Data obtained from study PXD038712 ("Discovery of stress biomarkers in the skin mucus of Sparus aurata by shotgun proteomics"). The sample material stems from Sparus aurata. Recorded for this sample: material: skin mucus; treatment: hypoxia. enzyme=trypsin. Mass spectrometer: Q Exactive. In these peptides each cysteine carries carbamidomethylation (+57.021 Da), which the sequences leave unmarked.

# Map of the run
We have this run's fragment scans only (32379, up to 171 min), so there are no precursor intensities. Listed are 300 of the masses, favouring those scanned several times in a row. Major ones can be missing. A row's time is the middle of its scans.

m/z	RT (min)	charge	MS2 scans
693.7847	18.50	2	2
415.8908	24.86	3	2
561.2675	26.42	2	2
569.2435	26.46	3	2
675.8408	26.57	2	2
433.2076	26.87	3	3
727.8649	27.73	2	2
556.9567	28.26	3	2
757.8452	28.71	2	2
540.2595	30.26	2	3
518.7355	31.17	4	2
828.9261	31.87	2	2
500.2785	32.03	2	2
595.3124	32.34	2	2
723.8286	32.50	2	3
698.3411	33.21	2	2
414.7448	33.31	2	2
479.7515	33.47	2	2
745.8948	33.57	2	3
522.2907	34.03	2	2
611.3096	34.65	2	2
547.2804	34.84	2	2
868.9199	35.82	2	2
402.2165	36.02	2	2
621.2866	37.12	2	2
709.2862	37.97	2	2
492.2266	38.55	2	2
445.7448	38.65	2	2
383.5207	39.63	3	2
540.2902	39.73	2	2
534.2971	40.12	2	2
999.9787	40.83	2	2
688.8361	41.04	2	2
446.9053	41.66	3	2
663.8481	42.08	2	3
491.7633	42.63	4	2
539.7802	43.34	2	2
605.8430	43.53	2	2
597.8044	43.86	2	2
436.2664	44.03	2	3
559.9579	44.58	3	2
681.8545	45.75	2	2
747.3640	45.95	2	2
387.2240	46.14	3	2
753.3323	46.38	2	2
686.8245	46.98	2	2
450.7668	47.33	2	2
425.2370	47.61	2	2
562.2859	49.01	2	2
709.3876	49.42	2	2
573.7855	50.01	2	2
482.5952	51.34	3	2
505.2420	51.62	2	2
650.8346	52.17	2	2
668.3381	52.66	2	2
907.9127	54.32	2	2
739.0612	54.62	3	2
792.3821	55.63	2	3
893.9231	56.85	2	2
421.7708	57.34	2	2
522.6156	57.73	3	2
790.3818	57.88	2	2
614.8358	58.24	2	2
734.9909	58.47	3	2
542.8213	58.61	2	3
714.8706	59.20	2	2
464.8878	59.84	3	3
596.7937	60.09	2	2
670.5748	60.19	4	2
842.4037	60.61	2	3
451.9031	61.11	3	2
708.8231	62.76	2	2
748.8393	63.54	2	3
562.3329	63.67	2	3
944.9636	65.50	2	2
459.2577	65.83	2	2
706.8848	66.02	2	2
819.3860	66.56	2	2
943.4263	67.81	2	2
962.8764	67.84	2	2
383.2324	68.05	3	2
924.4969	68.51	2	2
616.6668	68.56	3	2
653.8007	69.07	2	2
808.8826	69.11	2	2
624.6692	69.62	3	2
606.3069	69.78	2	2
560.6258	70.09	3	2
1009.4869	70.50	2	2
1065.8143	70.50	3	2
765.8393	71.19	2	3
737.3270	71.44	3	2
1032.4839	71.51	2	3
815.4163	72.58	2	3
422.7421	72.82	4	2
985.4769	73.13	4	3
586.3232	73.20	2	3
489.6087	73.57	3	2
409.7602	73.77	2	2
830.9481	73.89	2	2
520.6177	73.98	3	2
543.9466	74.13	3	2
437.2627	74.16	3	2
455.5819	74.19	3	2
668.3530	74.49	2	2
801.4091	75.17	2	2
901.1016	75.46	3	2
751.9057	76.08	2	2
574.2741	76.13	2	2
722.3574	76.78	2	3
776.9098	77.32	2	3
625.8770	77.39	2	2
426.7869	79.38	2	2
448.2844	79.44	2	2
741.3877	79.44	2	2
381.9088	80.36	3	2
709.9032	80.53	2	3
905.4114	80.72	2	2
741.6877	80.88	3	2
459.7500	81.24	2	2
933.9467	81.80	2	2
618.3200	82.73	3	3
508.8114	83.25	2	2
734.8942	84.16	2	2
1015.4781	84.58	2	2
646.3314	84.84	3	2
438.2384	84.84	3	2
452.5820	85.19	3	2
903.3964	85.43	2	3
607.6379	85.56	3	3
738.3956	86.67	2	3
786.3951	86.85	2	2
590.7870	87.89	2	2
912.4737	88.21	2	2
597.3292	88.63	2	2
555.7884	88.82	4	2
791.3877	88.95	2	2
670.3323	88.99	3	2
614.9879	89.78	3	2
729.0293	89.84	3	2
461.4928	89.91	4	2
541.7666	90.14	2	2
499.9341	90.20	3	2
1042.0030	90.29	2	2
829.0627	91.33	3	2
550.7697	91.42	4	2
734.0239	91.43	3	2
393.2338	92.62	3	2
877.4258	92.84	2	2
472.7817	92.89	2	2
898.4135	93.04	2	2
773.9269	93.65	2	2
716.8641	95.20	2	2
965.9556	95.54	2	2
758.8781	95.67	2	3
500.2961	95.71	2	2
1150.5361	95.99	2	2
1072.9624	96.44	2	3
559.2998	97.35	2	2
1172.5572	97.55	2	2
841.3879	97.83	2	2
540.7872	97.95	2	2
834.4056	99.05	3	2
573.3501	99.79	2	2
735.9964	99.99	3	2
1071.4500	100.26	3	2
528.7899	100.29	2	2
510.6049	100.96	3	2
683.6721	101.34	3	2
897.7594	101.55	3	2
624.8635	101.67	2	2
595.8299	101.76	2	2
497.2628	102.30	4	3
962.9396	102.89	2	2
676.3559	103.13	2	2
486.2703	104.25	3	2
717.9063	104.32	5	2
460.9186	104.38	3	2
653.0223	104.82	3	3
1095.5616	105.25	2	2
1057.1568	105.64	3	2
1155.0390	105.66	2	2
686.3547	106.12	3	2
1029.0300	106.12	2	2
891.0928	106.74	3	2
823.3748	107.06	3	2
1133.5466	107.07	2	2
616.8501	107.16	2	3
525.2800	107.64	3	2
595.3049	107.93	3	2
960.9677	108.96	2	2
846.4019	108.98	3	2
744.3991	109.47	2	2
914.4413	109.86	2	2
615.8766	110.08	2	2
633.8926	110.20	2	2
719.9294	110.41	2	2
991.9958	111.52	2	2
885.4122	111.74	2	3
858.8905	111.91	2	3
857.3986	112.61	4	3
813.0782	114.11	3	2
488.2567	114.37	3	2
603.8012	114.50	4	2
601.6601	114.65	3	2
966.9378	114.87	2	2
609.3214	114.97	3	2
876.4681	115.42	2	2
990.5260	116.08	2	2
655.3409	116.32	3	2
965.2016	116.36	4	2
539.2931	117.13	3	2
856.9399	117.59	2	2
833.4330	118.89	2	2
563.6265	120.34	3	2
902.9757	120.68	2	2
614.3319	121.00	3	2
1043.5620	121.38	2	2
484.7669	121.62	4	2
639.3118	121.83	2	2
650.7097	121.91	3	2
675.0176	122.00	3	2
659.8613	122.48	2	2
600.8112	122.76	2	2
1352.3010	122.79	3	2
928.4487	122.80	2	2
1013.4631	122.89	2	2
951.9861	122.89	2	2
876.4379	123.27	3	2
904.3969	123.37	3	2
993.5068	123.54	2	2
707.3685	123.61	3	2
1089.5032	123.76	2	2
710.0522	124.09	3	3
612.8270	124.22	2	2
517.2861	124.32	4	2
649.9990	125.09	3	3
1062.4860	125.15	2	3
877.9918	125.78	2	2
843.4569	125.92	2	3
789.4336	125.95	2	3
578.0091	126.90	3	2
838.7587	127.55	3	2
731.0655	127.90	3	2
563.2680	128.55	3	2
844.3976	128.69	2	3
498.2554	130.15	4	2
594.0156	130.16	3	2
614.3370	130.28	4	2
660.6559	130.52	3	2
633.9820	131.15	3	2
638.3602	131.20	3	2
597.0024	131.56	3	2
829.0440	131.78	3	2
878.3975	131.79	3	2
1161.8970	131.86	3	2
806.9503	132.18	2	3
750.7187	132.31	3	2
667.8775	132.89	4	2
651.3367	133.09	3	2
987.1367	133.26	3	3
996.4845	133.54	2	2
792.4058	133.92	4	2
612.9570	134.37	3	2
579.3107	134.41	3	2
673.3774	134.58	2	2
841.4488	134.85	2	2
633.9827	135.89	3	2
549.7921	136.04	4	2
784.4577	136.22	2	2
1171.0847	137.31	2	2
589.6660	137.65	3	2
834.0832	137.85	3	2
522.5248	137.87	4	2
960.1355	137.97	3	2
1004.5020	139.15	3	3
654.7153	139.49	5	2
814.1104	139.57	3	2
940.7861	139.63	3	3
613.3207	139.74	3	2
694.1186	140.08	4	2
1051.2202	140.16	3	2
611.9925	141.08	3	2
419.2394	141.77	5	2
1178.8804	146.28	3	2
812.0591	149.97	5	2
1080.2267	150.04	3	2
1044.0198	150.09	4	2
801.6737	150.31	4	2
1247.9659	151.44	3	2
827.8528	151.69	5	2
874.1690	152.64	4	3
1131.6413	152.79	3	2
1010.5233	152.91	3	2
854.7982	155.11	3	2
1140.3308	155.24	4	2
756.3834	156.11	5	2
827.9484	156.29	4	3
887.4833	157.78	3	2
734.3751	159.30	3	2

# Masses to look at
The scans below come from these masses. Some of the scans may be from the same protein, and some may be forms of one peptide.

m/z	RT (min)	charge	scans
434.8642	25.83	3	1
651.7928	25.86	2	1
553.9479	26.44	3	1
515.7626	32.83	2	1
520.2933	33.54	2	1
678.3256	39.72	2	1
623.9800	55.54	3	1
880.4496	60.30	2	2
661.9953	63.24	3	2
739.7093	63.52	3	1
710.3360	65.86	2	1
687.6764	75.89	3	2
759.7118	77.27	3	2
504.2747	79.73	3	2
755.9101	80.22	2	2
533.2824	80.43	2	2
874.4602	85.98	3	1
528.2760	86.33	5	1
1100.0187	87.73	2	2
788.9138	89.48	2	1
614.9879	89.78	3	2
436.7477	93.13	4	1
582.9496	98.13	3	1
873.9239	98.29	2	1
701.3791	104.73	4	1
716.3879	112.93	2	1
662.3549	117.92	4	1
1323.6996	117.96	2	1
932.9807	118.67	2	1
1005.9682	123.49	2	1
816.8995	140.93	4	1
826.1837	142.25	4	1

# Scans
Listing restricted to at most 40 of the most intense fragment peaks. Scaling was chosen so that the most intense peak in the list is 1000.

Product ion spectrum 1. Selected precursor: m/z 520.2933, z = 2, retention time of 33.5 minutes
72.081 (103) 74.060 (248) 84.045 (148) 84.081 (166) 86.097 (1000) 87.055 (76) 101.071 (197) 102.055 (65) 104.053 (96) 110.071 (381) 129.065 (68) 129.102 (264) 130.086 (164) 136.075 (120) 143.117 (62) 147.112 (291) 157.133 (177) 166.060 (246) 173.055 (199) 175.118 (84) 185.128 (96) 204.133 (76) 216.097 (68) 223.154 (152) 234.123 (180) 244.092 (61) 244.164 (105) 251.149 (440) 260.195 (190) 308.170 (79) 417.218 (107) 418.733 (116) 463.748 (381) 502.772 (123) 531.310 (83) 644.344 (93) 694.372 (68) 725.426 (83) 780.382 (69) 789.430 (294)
Matches:
- LHGLETEIK, 0.99
Source protein: Periplakin (PPL, A0A671V0I1)
Fragment assignments:
mz,ion
74.060,Imm-T
84.045,Imm-E-H2O
84.081,Imm-K-NH3
86.097,Imm-L/I
102.055,Imm-E
110.071,Imm-H
129.102,y(1)-H2O
130.086,y(1)-NH3
147.112,y(1)
223.154,a(2)
251.149,b(2)
260.195,y(2)
308.170,b(3)
463.748,y(8)++
780.382,b(7)
789.430,y(7)

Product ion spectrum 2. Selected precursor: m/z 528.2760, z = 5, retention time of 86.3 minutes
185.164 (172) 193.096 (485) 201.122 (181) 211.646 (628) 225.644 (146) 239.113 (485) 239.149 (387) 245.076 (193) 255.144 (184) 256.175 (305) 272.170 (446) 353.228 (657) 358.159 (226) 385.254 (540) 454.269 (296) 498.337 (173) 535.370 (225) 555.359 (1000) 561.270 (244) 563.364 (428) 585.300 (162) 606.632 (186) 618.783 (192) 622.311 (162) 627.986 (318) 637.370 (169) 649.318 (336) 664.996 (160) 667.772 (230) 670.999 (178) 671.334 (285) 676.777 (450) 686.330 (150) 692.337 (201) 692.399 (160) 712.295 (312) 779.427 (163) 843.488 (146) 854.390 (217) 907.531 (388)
Matches:
- VRPPLEQSRPLQDSADRLQEM(+15.99)R, 0.90
Source protein: Periplakin (PPL, A0A671V0I1)
Fragment assignments:
mz,ion
225.644,b(4)++
239.149,b(2)-NH3
256.175,b(2)
353.228,b(3)
535.370,a(5)
561.270,y(9)++
563.364,b(5)
606.632,y(15)+++
618.783,y(10)++
637.370,b(11)++
649.318,y(16)+++
692.337,y(5)
692.399,b(6)

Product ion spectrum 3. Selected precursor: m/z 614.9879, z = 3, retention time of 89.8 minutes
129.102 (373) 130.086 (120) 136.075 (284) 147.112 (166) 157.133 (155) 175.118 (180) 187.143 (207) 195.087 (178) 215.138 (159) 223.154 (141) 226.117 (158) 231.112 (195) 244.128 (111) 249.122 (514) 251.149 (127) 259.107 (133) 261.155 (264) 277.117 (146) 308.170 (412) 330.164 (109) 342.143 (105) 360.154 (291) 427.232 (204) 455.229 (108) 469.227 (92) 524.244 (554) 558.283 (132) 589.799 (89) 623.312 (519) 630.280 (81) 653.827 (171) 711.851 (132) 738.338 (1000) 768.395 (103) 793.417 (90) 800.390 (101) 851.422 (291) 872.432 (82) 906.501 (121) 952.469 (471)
Matches:
- LGHISEYHLQQYINK, 0.99
Source protein: Periplakin (PPL, A0A671V0I1)
Fragment assignments:
mz,ion
129.102,y(1)-H2O
130.086,y(1)-NH3
136.075,Imm-Y
147.112,y(1)
244.128,y(2)-NH3
261.155,y(2)
308.170,b(3)
330.164,int ISE
469.227,b(8)++
558.283,y(13)+++
589.799,b(10)++
653.827,b(11)++
711.851,y(11)++
768.395,y(12)++
793.417,y(6)
800.390,b(7)
906.501,y(7)

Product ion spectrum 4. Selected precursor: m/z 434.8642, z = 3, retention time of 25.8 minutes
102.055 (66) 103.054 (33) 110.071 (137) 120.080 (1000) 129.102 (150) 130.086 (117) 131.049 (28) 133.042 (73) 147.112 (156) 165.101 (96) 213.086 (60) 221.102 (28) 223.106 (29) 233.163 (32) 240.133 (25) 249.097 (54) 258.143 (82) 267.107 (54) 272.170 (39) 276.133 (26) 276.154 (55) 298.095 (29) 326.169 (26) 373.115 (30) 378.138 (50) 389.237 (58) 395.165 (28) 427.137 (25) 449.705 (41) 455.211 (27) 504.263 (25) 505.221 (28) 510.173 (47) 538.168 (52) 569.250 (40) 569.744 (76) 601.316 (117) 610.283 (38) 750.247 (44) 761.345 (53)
Matches:
- FQEHCPDIEK, 0.99
Source protein: Periplakin (PPL, A0A671V0I1)
Fragment assignments:
mz,ion
102.055,Imm-E
110.071,Imm-H
120.080,Imm-F
129.102,y(1)-H2O
130.086,y(1)-NH3
133.042,Imm-C(cam)
147.112,y(1)
213.086,int PD
249.097,int EH-H2O
258.143,y(2)-H2O
267.107,int EH
276.133,b(2)
276.154,y(2)
298.095,int HC
326.169,int PDI
373.115,int CPD
389.237,y(3)
395.165,int QEH
427.137,int EHC
449.705,y(7)++
455.211,int PDIE
504.263,y(4)
505.221,y(8)-H2O++
510.173,int HCPD
569.250,y(9)-H2O++
569.744,y(9)-NH3++
601.316,y(5)
761.345,y(6)

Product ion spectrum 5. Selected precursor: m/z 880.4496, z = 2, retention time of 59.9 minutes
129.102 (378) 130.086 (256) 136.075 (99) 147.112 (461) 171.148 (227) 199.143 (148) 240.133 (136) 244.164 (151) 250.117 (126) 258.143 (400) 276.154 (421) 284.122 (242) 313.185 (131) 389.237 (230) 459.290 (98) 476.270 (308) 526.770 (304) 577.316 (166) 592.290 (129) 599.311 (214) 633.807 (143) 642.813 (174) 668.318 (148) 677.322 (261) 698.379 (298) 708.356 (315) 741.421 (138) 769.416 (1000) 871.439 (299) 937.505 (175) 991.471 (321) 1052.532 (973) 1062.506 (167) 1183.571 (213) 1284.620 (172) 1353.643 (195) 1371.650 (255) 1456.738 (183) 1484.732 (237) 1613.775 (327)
Matches:
- LAREEVAPADMTSLEK, 0.99
Source protein: Periplakin (PPL, A0A671V0I1)
Fragment assignments:
mz,ion
129.102,y(1)-H2O
130.086,y(1)-NH3
147.112,y(1)
240.133,int APA
258.143,y(2)-H2O
276.154,y(2)
284.122,int PAD
389.237,y(3)
476.270,y(4)
526.770,b(10)++
577.316,y(5)
592.290,b(11)++
599.311,b(5)
633.807,b(12)-H2O++
642.813,b(12)++
677.322,b(13)-H2O++
698.379,b(6)
708.356,y(6)
741.421,a(7)
769.416,b(7)
871.439,parent-H2O++
937.505,b(9)
991.471,y(9)
1052.532,b(10)
1062.506,y(10)
1183.571,b(11)
1284.620,b(12)
1353.643,b(13)-H2O
1371.650,b(13)
1456.738,a(14)
1484.732,b(14)
1613.775,b(15)

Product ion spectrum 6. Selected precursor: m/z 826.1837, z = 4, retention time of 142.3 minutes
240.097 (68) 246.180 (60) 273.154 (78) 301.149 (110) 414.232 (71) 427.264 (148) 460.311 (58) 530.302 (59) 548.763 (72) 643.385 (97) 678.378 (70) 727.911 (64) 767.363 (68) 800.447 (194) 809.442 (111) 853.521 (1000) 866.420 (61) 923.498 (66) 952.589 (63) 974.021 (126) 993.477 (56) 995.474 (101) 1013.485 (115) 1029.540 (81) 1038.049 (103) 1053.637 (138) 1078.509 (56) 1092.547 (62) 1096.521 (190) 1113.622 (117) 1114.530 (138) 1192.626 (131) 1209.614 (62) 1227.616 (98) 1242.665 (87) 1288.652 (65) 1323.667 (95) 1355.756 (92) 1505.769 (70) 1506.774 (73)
Matches:
- EQLEREVETIQTDIYVLEGQKPQDTIVK, 0.90
Source protein: Periplakin (PPL, A0A671V0I1)
Fragment assignments:
mz,ion
240.097,b(2)-H2O
246.180,y(2)
460.311,y(4)
548.763,b(9)-H2O++
678.378,y(12)++
727.911,y(13)++
767.363,b(6)-H2O
800.447,y(7)
809.442,y(14)++
923.498,y(16)++
974.021,y(17)++
995.474,b(8)-H2O
1013.485,b(8)
1029.540,y(18)-NH3++
1038.049,y(18)++
1096.521,b(9)-H2O
1113.622,y(10)
1114.530,b(9)
1209.614,b(10)-H2O
1227.616,b(10)
1242.665,y(11)
1355.756,y(12)

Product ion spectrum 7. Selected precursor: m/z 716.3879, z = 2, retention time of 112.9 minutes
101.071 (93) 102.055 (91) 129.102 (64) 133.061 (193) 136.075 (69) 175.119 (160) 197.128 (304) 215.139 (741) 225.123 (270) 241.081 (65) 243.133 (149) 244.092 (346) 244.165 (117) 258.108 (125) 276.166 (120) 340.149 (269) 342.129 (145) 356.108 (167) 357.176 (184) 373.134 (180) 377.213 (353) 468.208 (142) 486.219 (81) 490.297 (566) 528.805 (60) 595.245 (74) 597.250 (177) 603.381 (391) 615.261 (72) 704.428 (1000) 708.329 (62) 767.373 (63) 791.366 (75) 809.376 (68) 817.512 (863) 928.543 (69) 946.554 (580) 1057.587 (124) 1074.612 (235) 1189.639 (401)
Matches:
- ELDQELTILTTR, 0.99
Source protein: Periplakin (PPL, A0A671V0I1)
Fragment assignments:
mz,ion
101.071,Imm-Q
102.055,a(1)
175.119,y(1)
215.139,a(2)
225.123,b(2)-H2O
243.133,b(2)
244.092,int DQ
258.108,int QE
276.166,y(2)
340.149,b(3)-H2O
357.176,int LDQ
373.134,int DQE
377.213,y(3)
468.208,b(4)-H2O
486.219,b(4)
490.297,y(4)
528.805,y(9)-H2O++
597.250,b(5)-H2O
603.381,y(5)
615.261,b(5)
704.428,y(6)
817.512,y(7)
928.543,y(8)-H2O
946.554,y(8)
1057.587,y(9)-NH3
1074.612,y(9)
1189.639,y(10)

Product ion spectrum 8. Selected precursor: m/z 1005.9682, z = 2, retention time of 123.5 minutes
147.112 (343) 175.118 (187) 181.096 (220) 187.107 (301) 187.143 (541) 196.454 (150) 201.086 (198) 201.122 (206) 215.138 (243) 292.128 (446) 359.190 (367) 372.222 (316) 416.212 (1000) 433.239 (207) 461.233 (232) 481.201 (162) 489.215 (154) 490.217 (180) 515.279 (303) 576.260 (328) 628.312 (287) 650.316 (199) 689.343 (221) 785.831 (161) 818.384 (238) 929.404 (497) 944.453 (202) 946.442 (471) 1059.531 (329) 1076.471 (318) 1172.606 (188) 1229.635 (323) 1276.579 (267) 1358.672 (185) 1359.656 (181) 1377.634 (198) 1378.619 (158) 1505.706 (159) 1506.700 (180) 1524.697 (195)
Matches:
- DVYQM(+15.99)EGLIQELDDQAK, 0.99
Source protein: Periplakin (PPL, A0A671V0I1)
Fragment assignments:
mz,ion
147.112,y(1)
187.107,a(2)
201.122,y(2)-NH3
461.233,y(4)
576.260,y(5)
689.343,y(6)
818.384,y(7)
946.442,y(8)
1059.531,y(9)
1172.606,y(10)
1229.635,y(11)
1358.672,y(12)
1505.706,y(13)
1506.700,y(13) M+1

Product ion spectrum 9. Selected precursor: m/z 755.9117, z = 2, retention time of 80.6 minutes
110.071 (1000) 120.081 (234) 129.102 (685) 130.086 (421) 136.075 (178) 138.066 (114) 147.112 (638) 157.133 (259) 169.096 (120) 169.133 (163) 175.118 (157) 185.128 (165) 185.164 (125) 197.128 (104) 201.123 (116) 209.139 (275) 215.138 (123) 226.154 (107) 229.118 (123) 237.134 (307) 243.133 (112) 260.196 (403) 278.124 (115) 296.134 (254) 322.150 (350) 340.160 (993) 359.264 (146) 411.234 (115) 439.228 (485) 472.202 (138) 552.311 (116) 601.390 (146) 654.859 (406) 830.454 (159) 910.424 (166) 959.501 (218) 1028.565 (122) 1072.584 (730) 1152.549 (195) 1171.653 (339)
Matches:
- TTHVLENDLEVLK, 0.99
Source protein: Periplakin (PPL, A0A671V0I1)
Fragment assignments:
mz,ion
110.071,Imm-H
129.102,y(1)-H2O
130.086,y(1)-NH3
147.112,y(1)
201.123,int DL-CO
209.139,int HV-CO
215.138,int LE-CO
229.118,int DL
237.134,int HV
243.133,int LE
260.196,y(2)
322.150,b(3)-H2O
340.160,b(3)
359.264,y(3)
411.234,a(4)
439.228,b(4)
472.202,int LEND
552.311,b(5)
601.390,y(5)
654.859,y(11)++
830.454,y(7)
910.424,b(8)
959.501,y(8)
1072.584,y(9)
1152.549,b(10)
1171.653,y(10)

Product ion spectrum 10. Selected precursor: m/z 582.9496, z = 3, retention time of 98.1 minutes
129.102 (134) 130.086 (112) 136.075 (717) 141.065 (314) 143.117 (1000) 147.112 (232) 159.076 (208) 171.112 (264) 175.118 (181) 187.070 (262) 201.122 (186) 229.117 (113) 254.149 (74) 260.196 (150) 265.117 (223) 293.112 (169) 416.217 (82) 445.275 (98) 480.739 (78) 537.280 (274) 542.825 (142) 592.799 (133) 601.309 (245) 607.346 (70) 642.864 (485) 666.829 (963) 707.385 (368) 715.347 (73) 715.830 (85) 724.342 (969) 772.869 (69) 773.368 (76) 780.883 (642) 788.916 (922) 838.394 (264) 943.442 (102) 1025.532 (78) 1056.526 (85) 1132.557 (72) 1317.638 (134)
Matches:
- ADLDMQLEELERER, 0.99
Source protein: Periplakin (PPL, A0A671V0I1)
Fragment assignments:
mz,ion
159.076,a(2)
175.118,y(1)
187.070,b(2)
201.122,int DL-CO
229.117,int DL
416.217,y(6)++
480.739,y(7)++
537.280,y(8)++
592.799,y(9)-NH3++
601.309,y(9)++
666.829,y(10)++
715.830,y(11)-NH3++
724.342,y(11)++
780.883,y(12)++
838.394,y(13)++
943.442,y(7)-NH3
1056.526,y(8)-NH3

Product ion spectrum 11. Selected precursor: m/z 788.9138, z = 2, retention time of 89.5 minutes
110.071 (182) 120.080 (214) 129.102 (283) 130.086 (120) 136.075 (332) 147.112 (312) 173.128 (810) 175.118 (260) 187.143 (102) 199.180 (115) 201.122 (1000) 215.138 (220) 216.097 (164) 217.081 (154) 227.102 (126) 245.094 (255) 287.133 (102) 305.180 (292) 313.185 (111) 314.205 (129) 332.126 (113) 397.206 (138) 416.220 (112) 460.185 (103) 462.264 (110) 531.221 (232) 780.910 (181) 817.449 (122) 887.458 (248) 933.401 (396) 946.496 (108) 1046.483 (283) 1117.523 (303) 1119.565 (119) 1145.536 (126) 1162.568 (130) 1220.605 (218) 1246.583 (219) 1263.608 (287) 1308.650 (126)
Matches:
- SLITDTEQNLR(+0.98)SAK, 0.90
Source protein: Periplakin (PPL, A0A671V0I1)
Fragment assignments:
mz,ion
129.102,y(1)-H2O
130.086,y(1)-NH3
147.112,y(1)
173.128,a(2)
187.143,int IT-CO
201.122,b(2)
215.138,int IT
217.081,int TD
305.180,y(3)
314.205,b(3)
462.264,y(4)
817.449,y(7)
946.496,y(8)
1145.536,y(10)-NH3
1162.568,y(10)
1246.583,y(11)-NH3
1263.608,y(11)

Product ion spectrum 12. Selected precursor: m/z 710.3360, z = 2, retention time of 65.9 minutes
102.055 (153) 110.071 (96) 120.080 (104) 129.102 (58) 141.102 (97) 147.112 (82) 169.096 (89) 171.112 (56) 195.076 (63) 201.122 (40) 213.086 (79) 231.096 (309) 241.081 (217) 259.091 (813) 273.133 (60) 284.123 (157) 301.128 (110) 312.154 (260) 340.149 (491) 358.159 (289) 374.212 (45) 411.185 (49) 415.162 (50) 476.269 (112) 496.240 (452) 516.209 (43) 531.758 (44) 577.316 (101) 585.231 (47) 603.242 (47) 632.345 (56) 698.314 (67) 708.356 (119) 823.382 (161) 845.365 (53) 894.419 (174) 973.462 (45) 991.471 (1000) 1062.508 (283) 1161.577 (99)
Compared with scan 5, the neutral mass is about 340.23 Da lighter. Recurring here: that scan's y(1), y(4), y(5), y(6), y(9) and y(10). Shifted by that mass: scan 5's b(5) to 259.091 (b(2) here), b(6) to 358.159 (b(3) here).
Matches:
- EEVAPADMTSLEK, 0.99
Source protein: Periplakin (PPL, A0A671V0I1)
Fragment assignments:
mz,ion
102.055,a(1)
129.102,y(1)-H2O
141.102,int AP-CO
147.112,y(1)
169.096,int AP
171.112,int VA
201.122,int SL
231.096,a(2)
241.081,b(2)-H2O
259.091,b(2)
284.123,int PAD
340.149,b(3)-H2O
358.159,b(3)
411.185,b(4)-H2O
415.162,int PADM
476.269,y(4)
496.240,y(9)++
516.209,int PADMT
531.758,y(10)++
577.316,y(5)
603.242,int PADMTS
708.356,y(6)
823.382,y(7)
894.419,y(8)
973.462,y(9)-H2O
991.471,y(9)
1062.508,y(10)
1161.577,y(11)

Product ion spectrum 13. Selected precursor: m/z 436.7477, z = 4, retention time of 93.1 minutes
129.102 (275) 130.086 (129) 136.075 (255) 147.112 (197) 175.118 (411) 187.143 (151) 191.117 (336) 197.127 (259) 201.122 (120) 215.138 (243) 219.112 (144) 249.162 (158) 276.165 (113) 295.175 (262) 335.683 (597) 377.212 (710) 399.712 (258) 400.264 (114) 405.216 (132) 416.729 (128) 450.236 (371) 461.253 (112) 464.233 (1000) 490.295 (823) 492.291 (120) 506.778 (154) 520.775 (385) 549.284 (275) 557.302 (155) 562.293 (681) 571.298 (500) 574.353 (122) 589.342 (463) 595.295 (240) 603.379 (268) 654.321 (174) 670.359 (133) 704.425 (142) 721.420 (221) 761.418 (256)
Against scan 7, the neutral mass is about 312.20 Da heavier. The peaks in common include scan 7's y(1), y(2), y(3), y(4), y(5) and y(6).
Matches:
- RRELDQELTILTTR, 0.99
Source protein: Periplakin (PPL, A0A671V0I1)
Fragment assignments:
mz,ion
175.118,y(1)
187.143,int LT-CO
197.127,int LT-H2O
215.138,int LT
276.165,y(2)
335.683,b(5)++
377.212,y(3)
399.712,b(6)++
464.233,b(7)++
490.295,y(4)
520.775,b(8)++
562.293,b(9)-H2O++
571.298,b(9)++
603.379,y(5)
670.359,b(5)
704.425,y(6)

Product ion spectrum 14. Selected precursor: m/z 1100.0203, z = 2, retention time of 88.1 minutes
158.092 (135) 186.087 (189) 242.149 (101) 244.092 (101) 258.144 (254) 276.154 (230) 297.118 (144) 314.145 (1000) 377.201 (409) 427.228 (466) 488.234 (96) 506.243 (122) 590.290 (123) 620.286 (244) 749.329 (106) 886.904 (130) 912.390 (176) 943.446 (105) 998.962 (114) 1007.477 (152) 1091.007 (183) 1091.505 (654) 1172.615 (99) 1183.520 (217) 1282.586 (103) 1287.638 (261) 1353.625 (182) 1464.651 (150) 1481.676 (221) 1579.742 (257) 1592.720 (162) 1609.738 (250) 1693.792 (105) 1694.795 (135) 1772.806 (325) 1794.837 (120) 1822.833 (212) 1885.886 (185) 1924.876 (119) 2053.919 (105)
Matches:
- NAQLYQQAVRDYENETEK, 0.99
Source protein: Periplakin (PPL, A0A671V0I1)
Fragment assignments:
mz,ion
158.092,a(2)
186.087,b(2)
242.149,int QL
244.092,int EN
258.144,y(2)-H2O
276.154,y(2)
297.118,b(3)-NH3
314.145,b(3)
377.201,y(3)
427.228,b(4)
488.234,y(4)-H2O
506.243,y(4)
590.290,b(5)
620.286,y(5)
749.329,y(6)
886.904,y(14)++
912.390,y(7)
943.446,y(15)++
998.962,y(16)-NH3++
1007.477,y(16)++
1091.007,parent-H2O++
1091.505,parent-NH3++
1172.615,b(10)
1183.520,y(9)
1282.586,y(10)
1287.638,b(11)
1353.625,y(11)
1464.651,y(12)-NH3
1481.676,y(12)
1579.742,b(13)
1592.720,y(13)-NH3
1609.738,y(13)
1693.792,b(14)
1694.795,b(14) M+1
1772.806,y(14)
1794.837,a(15)
1822.833,b(15)
1885.886,y(15)

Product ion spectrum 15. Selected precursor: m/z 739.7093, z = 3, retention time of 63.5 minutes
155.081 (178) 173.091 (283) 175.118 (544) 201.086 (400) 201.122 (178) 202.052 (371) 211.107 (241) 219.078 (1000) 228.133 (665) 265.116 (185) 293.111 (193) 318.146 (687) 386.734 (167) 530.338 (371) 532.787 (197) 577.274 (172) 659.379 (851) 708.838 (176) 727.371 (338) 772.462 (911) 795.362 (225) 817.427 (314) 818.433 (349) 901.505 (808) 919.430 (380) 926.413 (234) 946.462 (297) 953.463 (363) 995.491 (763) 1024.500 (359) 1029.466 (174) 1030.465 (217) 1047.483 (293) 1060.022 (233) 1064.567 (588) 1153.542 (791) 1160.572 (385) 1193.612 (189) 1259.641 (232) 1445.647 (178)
Matches:
- VQVERDPEAEYEIENLKR, 0.99
Source protein: Periplakin (PPL, A0A671V0I1)
Fragment assignments:
mz,ion
173.091,int EA-CO
175.118,y(1)
201.086,int EA
211.107,b(2)-NH3
228.133,b(2)
265.116,int EY-CO
293.111,int EY
386.734,y(6)++
530.338,y(4)
532.787,y(8)++
577.274,b(10)++
659.379,y(5)
727.371,b(6)
772.462,y(6)
901.505,y(7)
953.463,b(8)
995.491,y(16)++
1024.500,b(9)
1064.567,y(8)
1153.542,b(10)
1193.612,y(9)
1445.647,b(12)

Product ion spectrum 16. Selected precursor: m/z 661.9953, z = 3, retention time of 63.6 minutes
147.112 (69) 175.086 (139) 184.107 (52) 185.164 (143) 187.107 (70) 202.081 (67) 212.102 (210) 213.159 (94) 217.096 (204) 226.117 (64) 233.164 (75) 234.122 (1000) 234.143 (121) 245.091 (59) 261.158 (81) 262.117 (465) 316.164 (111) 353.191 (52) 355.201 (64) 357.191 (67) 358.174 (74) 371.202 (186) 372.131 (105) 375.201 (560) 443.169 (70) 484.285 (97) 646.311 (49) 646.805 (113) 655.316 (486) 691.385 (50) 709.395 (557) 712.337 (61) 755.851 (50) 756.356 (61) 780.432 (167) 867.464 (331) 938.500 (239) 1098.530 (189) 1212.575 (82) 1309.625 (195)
Matches:
- NFLVSNPNCASAPQLHSK, 0.99
Source protein: Periplakin (PPL, A0A671V0I1)
Fragment assignments:
mz,ion
147.112,y(1)
184.107,int NP-CO
185.164,int LV-CO
187.107,int VS
202.081,int SN
212.102,int NP
213.159,int LV
226.117,int PQ
233.164,int FL-CO
234.122,a(2)
234.143,y(2)
245.091,b(2)-NH3
261.158,int FL
262.117,b(2)
353.191,y(3)-H2O
355.201,y(6)++
357.191,b(3)-H2O
358.174,b(3)-NH3
371.202,y(3)
372.131,int PNC
375.201,b(3)
443.169,int PNCA
484.285,y(4)
646.311,y(12)-H2O++
646.805,y(12)-NH3++
655.316,y(12)++
691.385,y(6)-H2O
709.395,y(6)
712.337,y(13)++
755.851,y(14)++
756.356,y(14)++ M+1
780.432,y(7)
867.464,y(8)
938.500,y(9)
1098.530,y(10)
1212.575,y(11)
1309.625,y(12)

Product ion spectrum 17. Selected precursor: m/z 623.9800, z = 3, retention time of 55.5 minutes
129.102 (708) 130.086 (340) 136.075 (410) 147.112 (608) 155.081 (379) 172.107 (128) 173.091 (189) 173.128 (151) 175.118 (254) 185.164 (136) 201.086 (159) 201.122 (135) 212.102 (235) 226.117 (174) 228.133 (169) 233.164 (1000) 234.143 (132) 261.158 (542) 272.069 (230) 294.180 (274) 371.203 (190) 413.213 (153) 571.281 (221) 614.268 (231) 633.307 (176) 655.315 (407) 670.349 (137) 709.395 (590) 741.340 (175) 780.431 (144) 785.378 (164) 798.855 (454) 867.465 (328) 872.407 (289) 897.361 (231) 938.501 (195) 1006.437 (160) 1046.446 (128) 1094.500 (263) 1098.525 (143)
Against scan 16, the neutral mass is about 114.05 Da lighter. The peaks in common include scan 16's y(2), y(3), y(6), y(7), y(8), y(9), y(10) and y(12)++. Moved by the same mass: scan 16's b(3) to 261.158 (b(2) here).
Matches:
- FLVSNPNCASAPQLHSK, 0.99
Source protein: Periplakin (PPL, A0A671V0I1)
Fragment assignments:
mz,ion
129.102,y(1)-H2O
130.086,y(1)-NH3
147.112,y(1)
212.102,int NP
226.117,int PQ
233.164,a(2)
234.143,y(2)
261.158,b(2)
371.203,y(3)
655.315,y(12)++
709.395,y(6)
780.431,y(7)
867.465,y(8)
938.501,y(9)
1098.525,y(10)

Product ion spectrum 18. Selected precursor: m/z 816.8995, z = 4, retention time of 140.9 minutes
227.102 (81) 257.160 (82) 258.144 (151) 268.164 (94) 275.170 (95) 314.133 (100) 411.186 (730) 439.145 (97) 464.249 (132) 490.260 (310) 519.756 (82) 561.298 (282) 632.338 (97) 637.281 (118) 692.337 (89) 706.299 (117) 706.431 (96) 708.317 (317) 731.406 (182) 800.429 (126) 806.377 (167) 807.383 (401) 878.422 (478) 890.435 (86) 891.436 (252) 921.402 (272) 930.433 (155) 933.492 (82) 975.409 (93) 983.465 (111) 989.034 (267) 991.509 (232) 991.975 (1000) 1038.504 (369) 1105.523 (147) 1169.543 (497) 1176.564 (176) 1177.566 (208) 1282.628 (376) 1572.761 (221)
Matches:
- KYTAPAVCFMIPPTDPEAVAIADNMASQQK, 0.99
Source protein: Periplakin (PPL, A0A671V0I1)
Fragment assignments:
mz,ion
227.102,int PE
257.160,y(2)-H2O
258.144,y(2)-NH3
268.164,int PAV
275.170,y(2)
314.133,int PTD
411.186,int PPTD
439.145,int CFM
464.249,b(4)
490.260,y(4)
519.756,b(9)++
561.298,b(5)
632.338,b(6)
637.281,int PPTDPE
692.337,y(6)
706.299,int PAVCFM
731.406,b(7)
806.377,y(7)
891.436,b(8)
921.402,y(8)
975.409,y(9)-NH3
983.465,y(19)-NH3++
991.975,y(19)++
1038.504,b(9)
1105.523,y(10)
1169.543,b(10)
1176.564,y(11)
1177.566,y(11) M+1
1282.628,b(11)
1572.761,y(15)

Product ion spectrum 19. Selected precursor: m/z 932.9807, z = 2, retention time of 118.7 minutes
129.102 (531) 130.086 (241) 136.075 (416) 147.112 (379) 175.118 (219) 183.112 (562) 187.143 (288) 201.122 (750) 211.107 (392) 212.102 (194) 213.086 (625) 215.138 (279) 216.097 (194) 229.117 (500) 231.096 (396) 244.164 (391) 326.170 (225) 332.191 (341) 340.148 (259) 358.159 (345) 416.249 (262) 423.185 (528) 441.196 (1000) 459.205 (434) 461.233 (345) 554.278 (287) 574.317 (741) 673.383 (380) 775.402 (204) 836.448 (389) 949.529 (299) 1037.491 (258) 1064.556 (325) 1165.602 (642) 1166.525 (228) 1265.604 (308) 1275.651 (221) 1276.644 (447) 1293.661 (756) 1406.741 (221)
Matches:
- EVETIQTDIYVLEGQK, 0.99
Source protein: Periplakin (PPL, A0A671V0I1)
Fragment assignments:
mz,ion
129.102,y(1)-H2O
130.086,y(1)-NH3
136.075,Imm-Y
147.112,y(1)
187.143,int TI-CO
201.122,a(2)
211.107,b(2)-H2O
213.086,int ET-H2O
215.138,int TI
229.117,b(2)
231.096,int ET
332.191,y(3)
340.148,b(3)-H2O
358.159,b(3)
441.196,b(4)-H2O
459.205,b(4)
461.233,y(4)
554.278,b(5)-H2O
574.317,y(5)
673.383,y(6)
836.448,y(7)
949.529,y(8)
1064.556,y(9)
1165.602,y(10)
1275.651,y(11)-H2O
1276.644,y(11)-NH3
1293.661,y(11)
1406.741,y(12)

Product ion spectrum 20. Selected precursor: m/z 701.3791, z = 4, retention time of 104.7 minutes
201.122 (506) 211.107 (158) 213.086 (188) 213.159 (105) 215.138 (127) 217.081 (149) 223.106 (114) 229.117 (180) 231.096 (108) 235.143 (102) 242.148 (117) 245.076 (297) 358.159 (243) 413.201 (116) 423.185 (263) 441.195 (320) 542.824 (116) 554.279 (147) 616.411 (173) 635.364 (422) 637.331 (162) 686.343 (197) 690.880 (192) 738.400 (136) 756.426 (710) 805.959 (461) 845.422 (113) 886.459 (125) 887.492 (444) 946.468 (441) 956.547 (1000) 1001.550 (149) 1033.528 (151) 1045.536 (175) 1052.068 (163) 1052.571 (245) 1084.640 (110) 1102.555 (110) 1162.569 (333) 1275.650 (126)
Compared with scan 19, the neutral mass is about 937.54 Da heavier. Recurring here: that scan's b(2) and b(3). Moved by the same mass: that scan's y(1) to 1084.640 (y(9) here).
Matches:
- EVETIQTDIYVLEGQKPQDTIVKR, 0.90
Source protein: Periplakin (PPL, A0A671V0I1)
Fragment assignments:
mz,ion
201.122,a(2)
211.107,b(2)-H2O
213.086,int ET-H2O
213.159,int VL
215.138,int TI
217.081,int TD
229.117,b(2)
231.096,int ET
242.148,int IQ
358.159,b(3)
441.195,b(4)-H2O
542.824,y(9)++
554.279,b(5)-H2O
616.411,y(5)
635.364,y(11)++
690.880,y(12)-H2O++
756.426,y(13)++
805.959,y(14)++
887.492,y(15)++
956.547,y(8)
1001.550,y(17)++
1052.068,y(18)++
1052.571,y(18)++ M+1
1084.640,y(9)

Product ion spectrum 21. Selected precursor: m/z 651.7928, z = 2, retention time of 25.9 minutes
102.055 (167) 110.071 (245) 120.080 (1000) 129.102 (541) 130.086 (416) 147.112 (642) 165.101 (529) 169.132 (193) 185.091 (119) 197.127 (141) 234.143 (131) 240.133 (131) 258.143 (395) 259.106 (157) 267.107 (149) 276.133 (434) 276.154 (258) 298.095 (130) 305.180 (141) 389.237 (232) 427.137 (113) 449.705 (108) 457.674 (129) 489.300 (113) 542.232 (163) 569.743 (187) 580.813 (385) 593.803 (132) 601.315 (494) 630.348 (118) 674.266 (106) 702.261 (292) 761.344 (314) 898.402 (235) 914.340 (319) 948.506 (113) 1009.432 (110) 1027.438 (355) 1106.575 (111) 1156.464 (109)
The same neutral mass as scan 4, in a different charge state and at about the same time. Shared peaks include that scan's b(2), y(1), y(2), y(3), y(5), y(6) and y(7)++.
Matches:
- FQEHCPDIEK, 0.99
Source protein: Periplakin (PPL, A0A671V0I1)
Fragment assignments:
mz,ion
102.055,Imm-E
110.071,Imm-H
120.080,Imm-F
129.102,y(1)-H2O
130.086,y(1)-NH3
147.112,y(1)
258.143,y(2)-H2O
259.106,b(2)-NH3
267.107,int EH
276.133,b(2)
276.154,y(2)
298.095,int HC
389.237,y(3)
427.137,int EHC
449.705,y(7)++
457.674,b(7)++
542.232,b(4)
569.743,y(9)-NH3++
601.315,y(5)
674.266,a(5)
702.261,b(5)
761.344,y(6)
898.402,y(7)
914.340,b(7)
1156.464,b(9)

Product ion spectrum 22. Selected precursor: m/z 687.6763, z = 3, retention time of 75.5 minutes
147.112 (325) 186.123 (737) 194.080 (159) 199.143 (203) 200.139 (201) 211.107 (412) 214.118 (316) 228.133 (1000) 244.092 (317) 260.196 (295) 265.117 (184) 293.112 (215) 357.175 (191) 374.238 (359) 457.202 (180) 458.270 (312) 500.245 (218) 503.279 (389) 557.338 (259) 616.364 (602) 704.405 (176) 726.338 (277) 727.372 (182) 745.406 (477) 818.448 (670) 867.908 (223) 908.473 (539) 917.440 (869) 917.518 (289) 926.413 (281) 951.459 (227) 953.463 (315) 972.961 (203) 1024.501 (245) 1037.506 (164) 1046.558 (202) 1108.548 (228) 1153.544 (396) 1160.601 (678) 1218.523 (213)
Compared with scan 15, the neutral mass is about 156.10 Da lighter. The peaks in common include that scan's b(2), b(6), b(8), b(9) and b(10). Moved by the same mass: that scan's y(4) to 374.238 (y(3) here), y(5) to 503.279 (y(4) here), y(6) to 616.364 (y(5) here), y(7) to 745.406 (y(6) here), y(8) to 908.473 (y(7) here).
Matches:
- VQVERDPEAEYEIENLK, 0.99
Source protein: Periplakin (PPL, A0A671V0I1)
Fragment assignments:
mz,ion
147.112,y(1)
200.139,a(2)
211.107,b(2)-NH3
228.133,b(2)
244.092,int EN
260.196,y(2)
265.117,int EY-CO
293.112,int EY
357.175,int QVE
374.238,y(3)
500.245,int VERD
503.279,y(4)
616.364,y(5)
727.372,b(6)
745.406,y(6)
867.908,y(14)++
908.473,y(7)
917.440,y(15)++
953.463,b(8)
972.961,y(16)-NH3++
1024.501,b(9)
1037.506,y(8)
1108.548,y(9)
1153.544,b(10)
Apparently also in the isolation window: NVNEVNFVSPVR, 2+, precursor 687.36. Ions: b(2) 214.118, b(4) 457.202, y(4) 458.270, y(5) 557.338, y(6) 704.405, y(7) 818.448, y(8) 917.518, y(9) 1046.558, y(10) 1160.601

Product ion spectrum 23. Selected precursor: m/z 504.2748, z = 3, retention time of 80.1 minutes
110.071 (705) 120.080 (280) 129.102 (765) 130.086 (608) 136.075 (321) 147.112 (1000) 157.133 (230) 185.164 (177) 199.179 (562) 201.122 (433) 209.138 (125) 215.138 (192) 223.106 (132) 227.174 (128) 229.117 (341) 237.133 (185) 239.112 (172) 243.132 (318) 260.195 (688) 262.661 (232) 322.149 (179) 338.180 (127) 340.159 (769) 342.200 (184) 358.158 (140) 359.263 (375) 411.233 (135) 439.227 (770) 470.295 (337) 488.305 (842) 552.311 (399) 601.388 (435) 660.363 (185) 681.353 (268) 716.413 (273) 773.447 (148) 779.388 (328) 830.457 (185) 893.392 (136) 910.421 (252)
The same neutral mass as scan 9, at another charge and at about the same time. Recurring here: that scan's b(4), b(5), b(8), y(1), y(2), y(3), y(5) and y(7).
Matches:
- TTHVLENDLEVLK, 0.99
Source protein: Periplakin (PPL, A0A671V0I1)
Fragment assignments:
mz,ion
110.071,Imm-H
129.102,y(1)-H2O
130.086,y(1)-NH3
147.112,y(1)
201.122,int DL-CO
209.138,int HV-CO
215.138,int LE-CO
229.117,int DL
237.133,int HV
239.112,int TH
243.132,int LE
260.195,y(2)
322.149,b(3)-H2O
338.180,int THV
340.159,b(3)
342.200,int VLE
358.158,int DLE
359.263,y(3)
411.233,a(4)
439.227,b(4)
470.295,y(4)-H2O
488.305,y(4)
552.311,b(5)
601.388,y(5)
681.353,b(6)
716.413,y(6)
830.457,y(7)
893.392,b(8)-NH3
910.421,b(8)

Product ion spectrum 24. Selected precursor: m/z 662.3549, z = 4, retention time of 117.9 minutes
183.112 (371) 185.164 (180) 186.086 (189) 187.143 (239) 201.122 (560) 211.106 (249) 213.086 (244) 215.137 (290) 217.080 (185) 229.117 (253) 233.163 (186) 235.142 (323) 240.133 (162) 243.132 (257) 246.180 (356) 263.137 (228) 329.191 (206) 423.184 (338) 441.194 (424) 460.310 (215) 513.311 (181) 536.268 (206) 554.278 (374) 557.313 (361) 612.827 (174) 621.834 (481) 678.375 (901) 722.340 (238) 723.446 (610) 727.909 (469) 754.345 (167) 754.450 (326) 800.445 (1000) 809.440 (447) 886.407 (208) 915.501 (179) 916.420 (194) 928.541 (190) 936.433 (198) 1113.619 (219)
Relative to scan 20, this peptide measures about 156.10 Da lighter. Shared peaks include that scan's b(2). Shifted by that mass, divided by the ion's charge: scan 20's y(5) to 460.310 (y(4) here), y(8) to 800.445 (y(7) here), y(9) to 928.541 (y(8) here), y(11)++ to 557.313 (y(10)++ here), y(13)++ to 678.375 (y(12)++ here).
Matches:
- EVETIQTDIYVLEGQKPQDTIVK, 0.99
Source protein: Periplakin (PPL, A0A671V0I1)
Fragment assignments:
mz,ion
186.086,int GQ
187.143,int TI-CO
201.122,a(2)
211.106,b(2)-H2O
215.137,int TI
217.080,int TD
229.117,b(2)
235.142,int YV-CO
243.132,int LE
246.180,y(2)
263.137,int YV
441.194,b(4)-H2O
460.310,y(4)
554.278,b(5)-H2O
557.313,y(10)++
612.827,y(11)-H2O++
621.834,y(11)++
678.375,y(12)++
727.909,y(13)++
800.445,y(7)
809.440,y(14)++
916.420,b(8)
928.541,y(8)
1113.619,y(10)

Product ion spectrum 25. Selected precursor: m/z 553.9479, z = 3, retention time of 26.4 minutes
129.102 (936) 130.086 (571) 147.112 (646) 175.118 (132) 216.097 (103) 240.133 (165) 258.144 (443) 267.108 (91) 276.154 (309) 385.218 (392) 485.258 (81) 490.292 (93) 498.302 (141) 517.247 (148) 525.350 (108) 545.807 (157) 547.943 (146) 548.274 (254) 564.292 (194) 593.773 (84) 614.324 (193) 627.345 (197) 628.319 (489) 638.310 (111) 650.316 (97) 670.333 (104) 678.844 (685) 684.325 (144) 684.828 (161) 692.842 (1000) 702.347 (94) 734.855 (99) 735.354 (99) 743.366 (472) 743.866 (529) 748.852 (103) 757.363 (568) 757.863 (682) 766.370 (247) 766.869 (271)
Matches:
- RLDLEGERSAQEEK, 0.99
Source protein: Periplakin (PPL, A0A671V0I1)
Fragment assignments:
mz,ion
129.102,y(1)-H2O
130.086,y(1)-NH3
147.112,y(1)
258.144,y(2)-H2O
276.154,y(2)
385.218,b(3)
485.258,b(8)++
498.302,b(4)
517.247,y(9)++
547.943,parent-H2O+++
548.274,parent-NH3+++
564.292,b(10)++
627.345,b(5)
628.319,b(11)++
638.310,y(11)++
684.325,b(12)-NH3++
684.828,b(12)-NH3++ M+1
692.842,b(12)++
743.366,y(13)-H2O++
743.866,y(13)-H2O++ M+1
748.852,b(13)-NH3++
757.363,b(13)++
757.863,b(13)++ M+1

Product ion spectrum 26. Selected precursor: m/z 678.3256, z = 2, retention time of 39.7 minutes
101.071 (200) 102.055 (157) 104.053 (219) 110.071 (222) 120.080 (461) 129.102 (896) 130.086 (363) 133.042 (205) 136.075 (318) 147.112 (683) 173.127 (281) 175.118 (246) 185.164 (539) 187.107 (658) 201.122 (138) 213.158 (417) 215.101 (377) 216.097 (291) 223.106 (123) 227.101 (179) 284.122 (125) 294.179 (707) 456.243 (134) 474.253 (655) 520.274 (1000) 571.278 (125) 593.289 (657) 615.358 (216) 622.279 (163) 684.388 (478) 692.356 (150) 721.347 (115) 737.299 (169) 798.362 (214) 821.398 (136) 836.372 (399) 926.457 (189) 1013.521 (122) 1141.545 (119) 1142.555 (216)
Matches:
- DVSQKYDPEFK, 0.99
Source protein: Periplakin (PPL, A0A671V0I1)
Fragment assignments:
mz,ion
101.071,Imm-Q
102.055,Imm-E
120.080,Imm-F
129.102,y(1)-H2O
130.086,y(1)-NH3
136.075,Imm-Y
147.112,y(1)
187.107,a(2)
215.101,b(2)
216.097,int SQ
227.101,int PE
284.122,b(3)-H2O
294.179,y(2)
520.274,y(4)
571.278,y(9)++
721.347,b(6)
798.362,y(6)
836.372,b(7)
926.457,y(7)
1141.545,y(9)

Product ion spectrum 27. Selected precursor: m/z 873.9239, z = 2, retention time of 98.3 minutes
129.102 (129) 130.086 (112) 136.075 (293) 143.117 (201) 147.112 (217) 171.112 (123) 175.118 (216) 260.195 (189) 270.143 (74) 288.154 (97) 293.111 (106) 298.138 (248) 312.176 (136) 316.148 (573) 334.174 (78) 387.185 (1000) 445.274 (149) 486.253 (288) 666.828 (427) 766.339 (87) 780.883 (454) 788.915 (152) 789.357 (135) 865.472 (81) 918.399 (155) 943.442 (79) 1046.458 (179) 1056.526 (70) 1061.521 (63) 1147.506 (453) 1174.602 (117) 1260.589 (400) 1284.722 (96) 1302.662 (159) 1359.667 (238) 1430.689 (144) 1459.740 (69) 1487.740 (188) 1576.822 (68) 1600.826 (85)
The same neutral mass as scan 10, at another charge and at about the same time. Shared peaks include scan 10's y(1), y(10)++ and y(12)++.
Matches:
- ADLDMQLEELERER, 0.60
- other, 0.40
Source protein: Periplakin (PPL, A0A671V0I1), if the peptide is right
Fragment assignments:
mz,ion
175.118,y(1)
666.828,y(10)++
780.883,y(12)++
943.442,y(7)-NH3
1056.526,y(8)-NH3
Apparently also in the isolation window: AVYEAELRELQGQIK, 2+, precursor 873.97. Ions: y(1) 147.112, b(2) 171.112, y(2) 260.195, b(3) 334.174, y(4) 445.274, b(9) 1061.521, b(10) 1174.602, y(11) 1284.722, b(11) 1302.662, b(13) 1487.740, b(14) 1600.826

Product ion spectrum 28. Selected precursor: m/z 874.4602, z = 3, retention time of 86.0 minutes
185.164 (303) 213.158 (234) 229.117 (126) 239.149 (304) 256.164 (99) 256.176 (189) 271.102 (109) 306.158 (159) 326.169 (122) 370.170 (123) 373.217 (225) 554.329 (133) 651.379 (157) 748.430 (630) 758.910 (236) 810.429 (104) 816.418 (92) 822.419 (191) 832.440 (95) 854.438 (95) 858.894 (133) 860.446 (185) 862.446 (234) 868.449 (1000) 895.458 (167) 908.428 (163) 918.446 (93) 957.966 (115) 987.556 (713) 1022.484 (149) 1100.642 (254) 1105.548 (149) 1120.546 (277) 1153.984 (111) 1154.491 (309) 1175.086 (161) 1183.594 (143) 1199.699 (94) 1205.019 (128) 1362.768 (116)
Matches:
- VRPPLEQSRPLQDSADRLQEMR, 0.60
- other, 0.40
Source protein: Periplakin (PPL, A0A671V0I1), if the peptide is right
Fragment assignments:
mz,ion
239.149,b(2)-NH3
256.176,b(2)
306.158,y(2)
758.910,b(13)++
832.440,y(6)
868.449,parent-H2O+++
895.458,b(16)++
1105.548,y(9)
1175.086,y(20)-NH3++
1183.594,y(20)++

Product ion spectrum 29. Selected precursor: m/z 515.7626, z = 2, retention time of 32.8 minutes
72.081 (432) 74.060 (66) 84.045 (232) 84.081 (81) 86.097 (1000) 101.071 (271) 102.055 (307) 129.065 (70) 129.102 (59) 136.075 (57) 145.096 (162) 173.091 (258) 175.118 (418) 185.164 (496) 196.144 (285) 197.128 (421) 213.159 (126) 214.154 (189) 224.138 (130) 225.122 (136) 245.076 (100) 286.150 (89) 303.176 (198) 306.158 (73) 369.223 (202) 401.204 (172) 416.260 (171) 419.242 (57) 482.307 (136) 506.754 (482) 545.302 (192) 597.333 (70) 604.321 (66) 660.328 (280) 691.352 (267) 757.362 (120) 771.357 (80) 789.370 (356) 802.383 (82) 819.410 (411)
Matches:
- QLEDEIQR, 0.99
Source protein: Periplakin (PPL, A0A671V0I1)
Fragment assignments:
mz,ion
84.045,Imm-E-H2O
86.097,Imm-L/I
101.071,a(1)
102.055,Imm-E
175.118,y(1)
214.154,a(2)
224.138,b(2)-H2O
225.122,b(2)-NH3
245.076,int ED
286.150,y(2)-NH3
303.176,y(2)
416.260,y(3)
506.754,parent-H2O++
545.302,y(4)
660.328,y(5)
771.357,y(6)-H2O
789.370,y(6)
Apparently also in the isolation window: IVQSNAIMR, 2+, precursor 516.29. Ions: b(2) 213.159, y(2) 306.158, y(3) 419.242, y(5) 604.321, y(6) 691.352, y(7) 819.410

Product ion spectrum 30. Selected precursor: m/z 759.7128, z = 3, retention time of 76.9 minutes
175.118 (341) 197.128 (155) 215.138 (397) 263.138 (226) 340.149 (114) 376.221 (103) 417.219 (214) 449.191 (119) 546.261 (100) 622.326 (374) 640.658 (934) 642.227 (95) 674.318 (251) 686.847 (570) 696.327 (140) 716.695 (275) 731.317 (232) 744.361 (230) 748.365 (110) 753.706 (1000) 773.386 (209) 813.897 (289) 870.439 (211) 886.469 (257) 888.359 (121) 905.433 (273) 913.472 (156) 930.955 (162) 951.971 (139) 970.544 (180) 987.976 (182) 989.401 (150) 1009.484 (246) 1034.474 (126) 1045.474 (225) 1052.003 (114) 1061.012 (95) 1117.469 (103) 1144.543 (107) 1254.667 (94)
Matches:
- ELDYIRDESNRLVQENQR, 0.99
Source protein: Periplakin (PPL, A0A671V0I1)
Fragment assignments:
mz,ion
175.118,y(1)
215.138,a(2)
340.149,b(3)-H2O
417.219,y(3)
546.261,y(4)
622.326,y(10)++
640.658,y(15)+++
674.318,y(5)
686.847,y(11)++
696.327,b(11)++
716.695,y(17)+++
744.361,y(12)++
753.706,parent-H2O+++
773.386,y(6)
813.897,y(13)-NH3++
870.439,y(14)-NH3++
886.469,y(7)
905.433,b(7)
930.955,b(15)++
951.971,y(15)-NH3++
987.976,b(16)++
1009.484,y(16)-NH3++
1034.474,b(8)
1052.003,b(17)++

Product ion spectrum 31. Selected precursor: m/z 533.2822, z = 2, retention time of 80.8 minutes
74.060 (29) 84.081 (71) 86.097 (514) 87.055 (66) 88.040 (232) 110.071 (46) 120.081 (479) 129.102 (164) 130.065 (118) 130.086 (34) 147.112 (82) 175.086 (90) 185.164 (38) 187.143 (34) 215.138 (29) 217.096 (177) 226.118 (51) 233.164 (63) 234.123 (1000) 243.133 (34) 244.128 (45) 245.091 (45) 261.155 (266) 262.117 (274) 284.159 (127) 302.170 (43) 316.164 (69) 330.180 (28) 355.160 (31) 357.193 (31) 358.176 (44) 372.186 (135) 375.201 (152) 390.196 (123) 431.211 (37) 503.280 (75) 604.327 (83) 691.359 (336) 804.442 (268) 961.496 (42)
Matches:
- NFLSTIENK, 0.99
Source protein: Periplakin (PPL, A0A671V0I1)
Fragment assignments:
mz,ion
74.060,Imm-T
84.081,Imm-K-NH3
86.097,Imm-L/I
87.055,a(1)
120.081,Imm-F
129.102,y(1)-H2O
130.086,y(1)-NH3
147.112,y(1)
187.143,int TI-CO
215.138,int TI
234.123,a(2)
243.133,int IE
244.128,y(2)-NH3
245.091,b(2)-NH3
261.155,y(2)
262.117,b(2)
284.159,int LST-H2O
302.170,int LST
357.193,b(3)-H2O
358.176,b(3)-NH3
372.186,y(3)-H2O
375.201,b(3)
390.196,y(3)
431.211,int STIE
503.280,y(4)
604.327,y(5)
691.359,y(6)
804.442,y(7)

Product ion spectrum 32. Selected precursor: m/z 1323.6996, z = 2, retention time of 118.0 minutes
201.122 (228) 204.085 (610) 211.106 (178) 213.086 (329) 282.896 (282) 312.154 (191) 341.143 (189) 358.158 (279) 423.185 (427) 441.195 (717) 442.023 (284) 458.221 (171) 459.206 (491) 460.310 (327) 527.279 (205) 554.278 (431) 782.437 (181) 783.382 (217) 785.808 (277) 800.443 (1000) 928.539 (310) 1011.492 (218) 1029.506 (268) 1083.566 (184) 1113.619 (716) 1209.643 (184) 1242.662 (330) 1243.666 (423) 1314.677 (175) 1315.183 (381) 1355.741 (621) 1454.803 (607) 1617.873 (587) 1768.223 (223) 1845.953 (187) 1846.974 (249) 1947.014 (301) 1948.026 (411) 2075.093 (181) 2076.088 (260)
Same neutral mass as scan 24, in a different charge state and at about the same time. Recurring here: that scan's y(4), y(7), y(8) and y(10).
Matches:
- EVETIQTDIYVLEGQKPQDTIVK, 0.99
Source protein: Periplakin (PPL, A0A671V0I1)
Fragment assignments:
mz,ion
201.122,a(2)
211.106,b(2)-H2O
341.143,int PQD
358.158,b(3)
441.195,b(4)-H2O
458.221,int IQTD
459.206,b(4)
460.310,y(4)
554.278,b(5)-H2O
782.437,y(7)-H2O
783.382,b(7)-H2O
800.443,y(7)
928.539,y(8)
1011.492,b(9)-H2O
1029.506,b(9)
1113.619,y(10)
1209.643,y(21)++
1242.662,y(11)
1243.666,y(11) M+1
1314.677,parent-H2O++
1315.183,parent-NH3++
1355.741,y(12)
1454.803,y(13)
1617.873,y(14)
1947.014,y(17)
1948.026,y(17) M+1
2075.093,y(18)
2076.088,y(18) M+1

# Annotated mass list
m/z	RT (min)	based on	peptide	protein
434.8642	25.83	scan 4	FQEHCPDIEK	PPL
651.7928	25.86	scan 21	FQEHCPDIEK	PPL
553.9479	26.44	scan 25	RLDLEGERSAQEEK	PPL
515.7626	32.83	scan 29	QLEDEIQR	PPL
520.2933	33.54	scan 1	LHGLETEIK	PPL
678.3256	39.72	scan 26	DVSQKYDPEFK	PPL
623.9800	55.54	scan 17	FLVSNPNCASAPQLHSK	PPL
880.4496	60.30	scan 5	LAREEVAPADMTSLEK	PPL
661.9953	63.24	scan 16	NFLVSNPNCASAPQLHSK	PPL
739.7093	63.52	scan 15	VQVERDPEAEYEIENLKR	PPL
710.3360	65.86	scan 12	EEVAPADMTSLEK	PPL
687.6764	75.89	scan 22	VQVERDPEAEYEIENLK	PPL
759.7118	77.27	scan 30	ELDYIRDESNRLVQENQR	PPL
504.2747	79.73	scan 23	TTHVLENDLEVLK	PPL
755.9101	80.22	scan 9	TTHVLENDLEVLK	PPL
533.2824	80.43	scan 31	NFLSTIENK	PPL
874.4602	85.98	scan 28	VRPPLEQSRPLQDSADRLQEMR (uncertain)	PPL, if the peptide is right
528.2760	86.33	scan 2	VRPPLEQSRPLQDSADRLQEM(+15.99)R	PPL
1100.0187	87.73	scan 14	NAQLYQQAVRDYENETEK	PPL
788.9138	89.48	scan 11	SLITDTEQNLR(+0.98)SAK	PPL
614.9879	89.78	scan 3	LGHISEYHLQQYINK	PPL
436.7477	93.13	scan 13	RRELDQELTILTTR	PPL
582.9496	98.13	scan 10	ADLDMQLEELERER	PPL
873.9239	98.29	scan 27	ADLDMQLEELERER (uncertain)	PPL, if the peptide is right
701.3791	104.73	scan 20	EVETIQTDIYVLEGQKPQDTIVKR	PPL
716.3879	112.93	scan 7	ELDQELTILTTR	PPL
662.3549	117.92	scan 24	EVETIQTDIYVLEGQKPQDTIVK	PPL
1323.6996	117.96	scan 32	EVETIQTDIYVLEGQKPQDTIVK	PPL
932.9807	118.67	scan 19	EVETIQTDIYVLEGQK	PPL
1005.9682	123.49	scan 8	DVYQM(+15.99)EGLIQELDDQAK	PPL
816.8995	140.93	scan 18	KYTAPAVCFMIPPTDPEAVAIADNMASQQK	PPL
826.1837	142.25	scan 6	EQLEREVETIQTDIYVLEGQKPQDTIVK	PPL

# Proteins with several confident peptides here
- Scans 1, 2, 3, 4, 5, 6, 7, 8, 9, 10, 11, 12, 13, 14, 15, 16, 17, 18, 19, 20, 21, 22, 23, 24, 25, 26, 29, 30, 31 and 32: 27 peptides of Periplakin (PPL, A0A671V0I1). These scans cover residues 338-365, 438-467, 529-550, 572-589, 626-650, 667-680, 690-699, 790-807, 899-906, 908-936, 964-976, 979-987, 1323-1336, 1398-1411, 1506-1523, 1532-1545, 1559-1576 and 1729-1743 of its 1758 residues. Scans 27 and 28 may belong here too.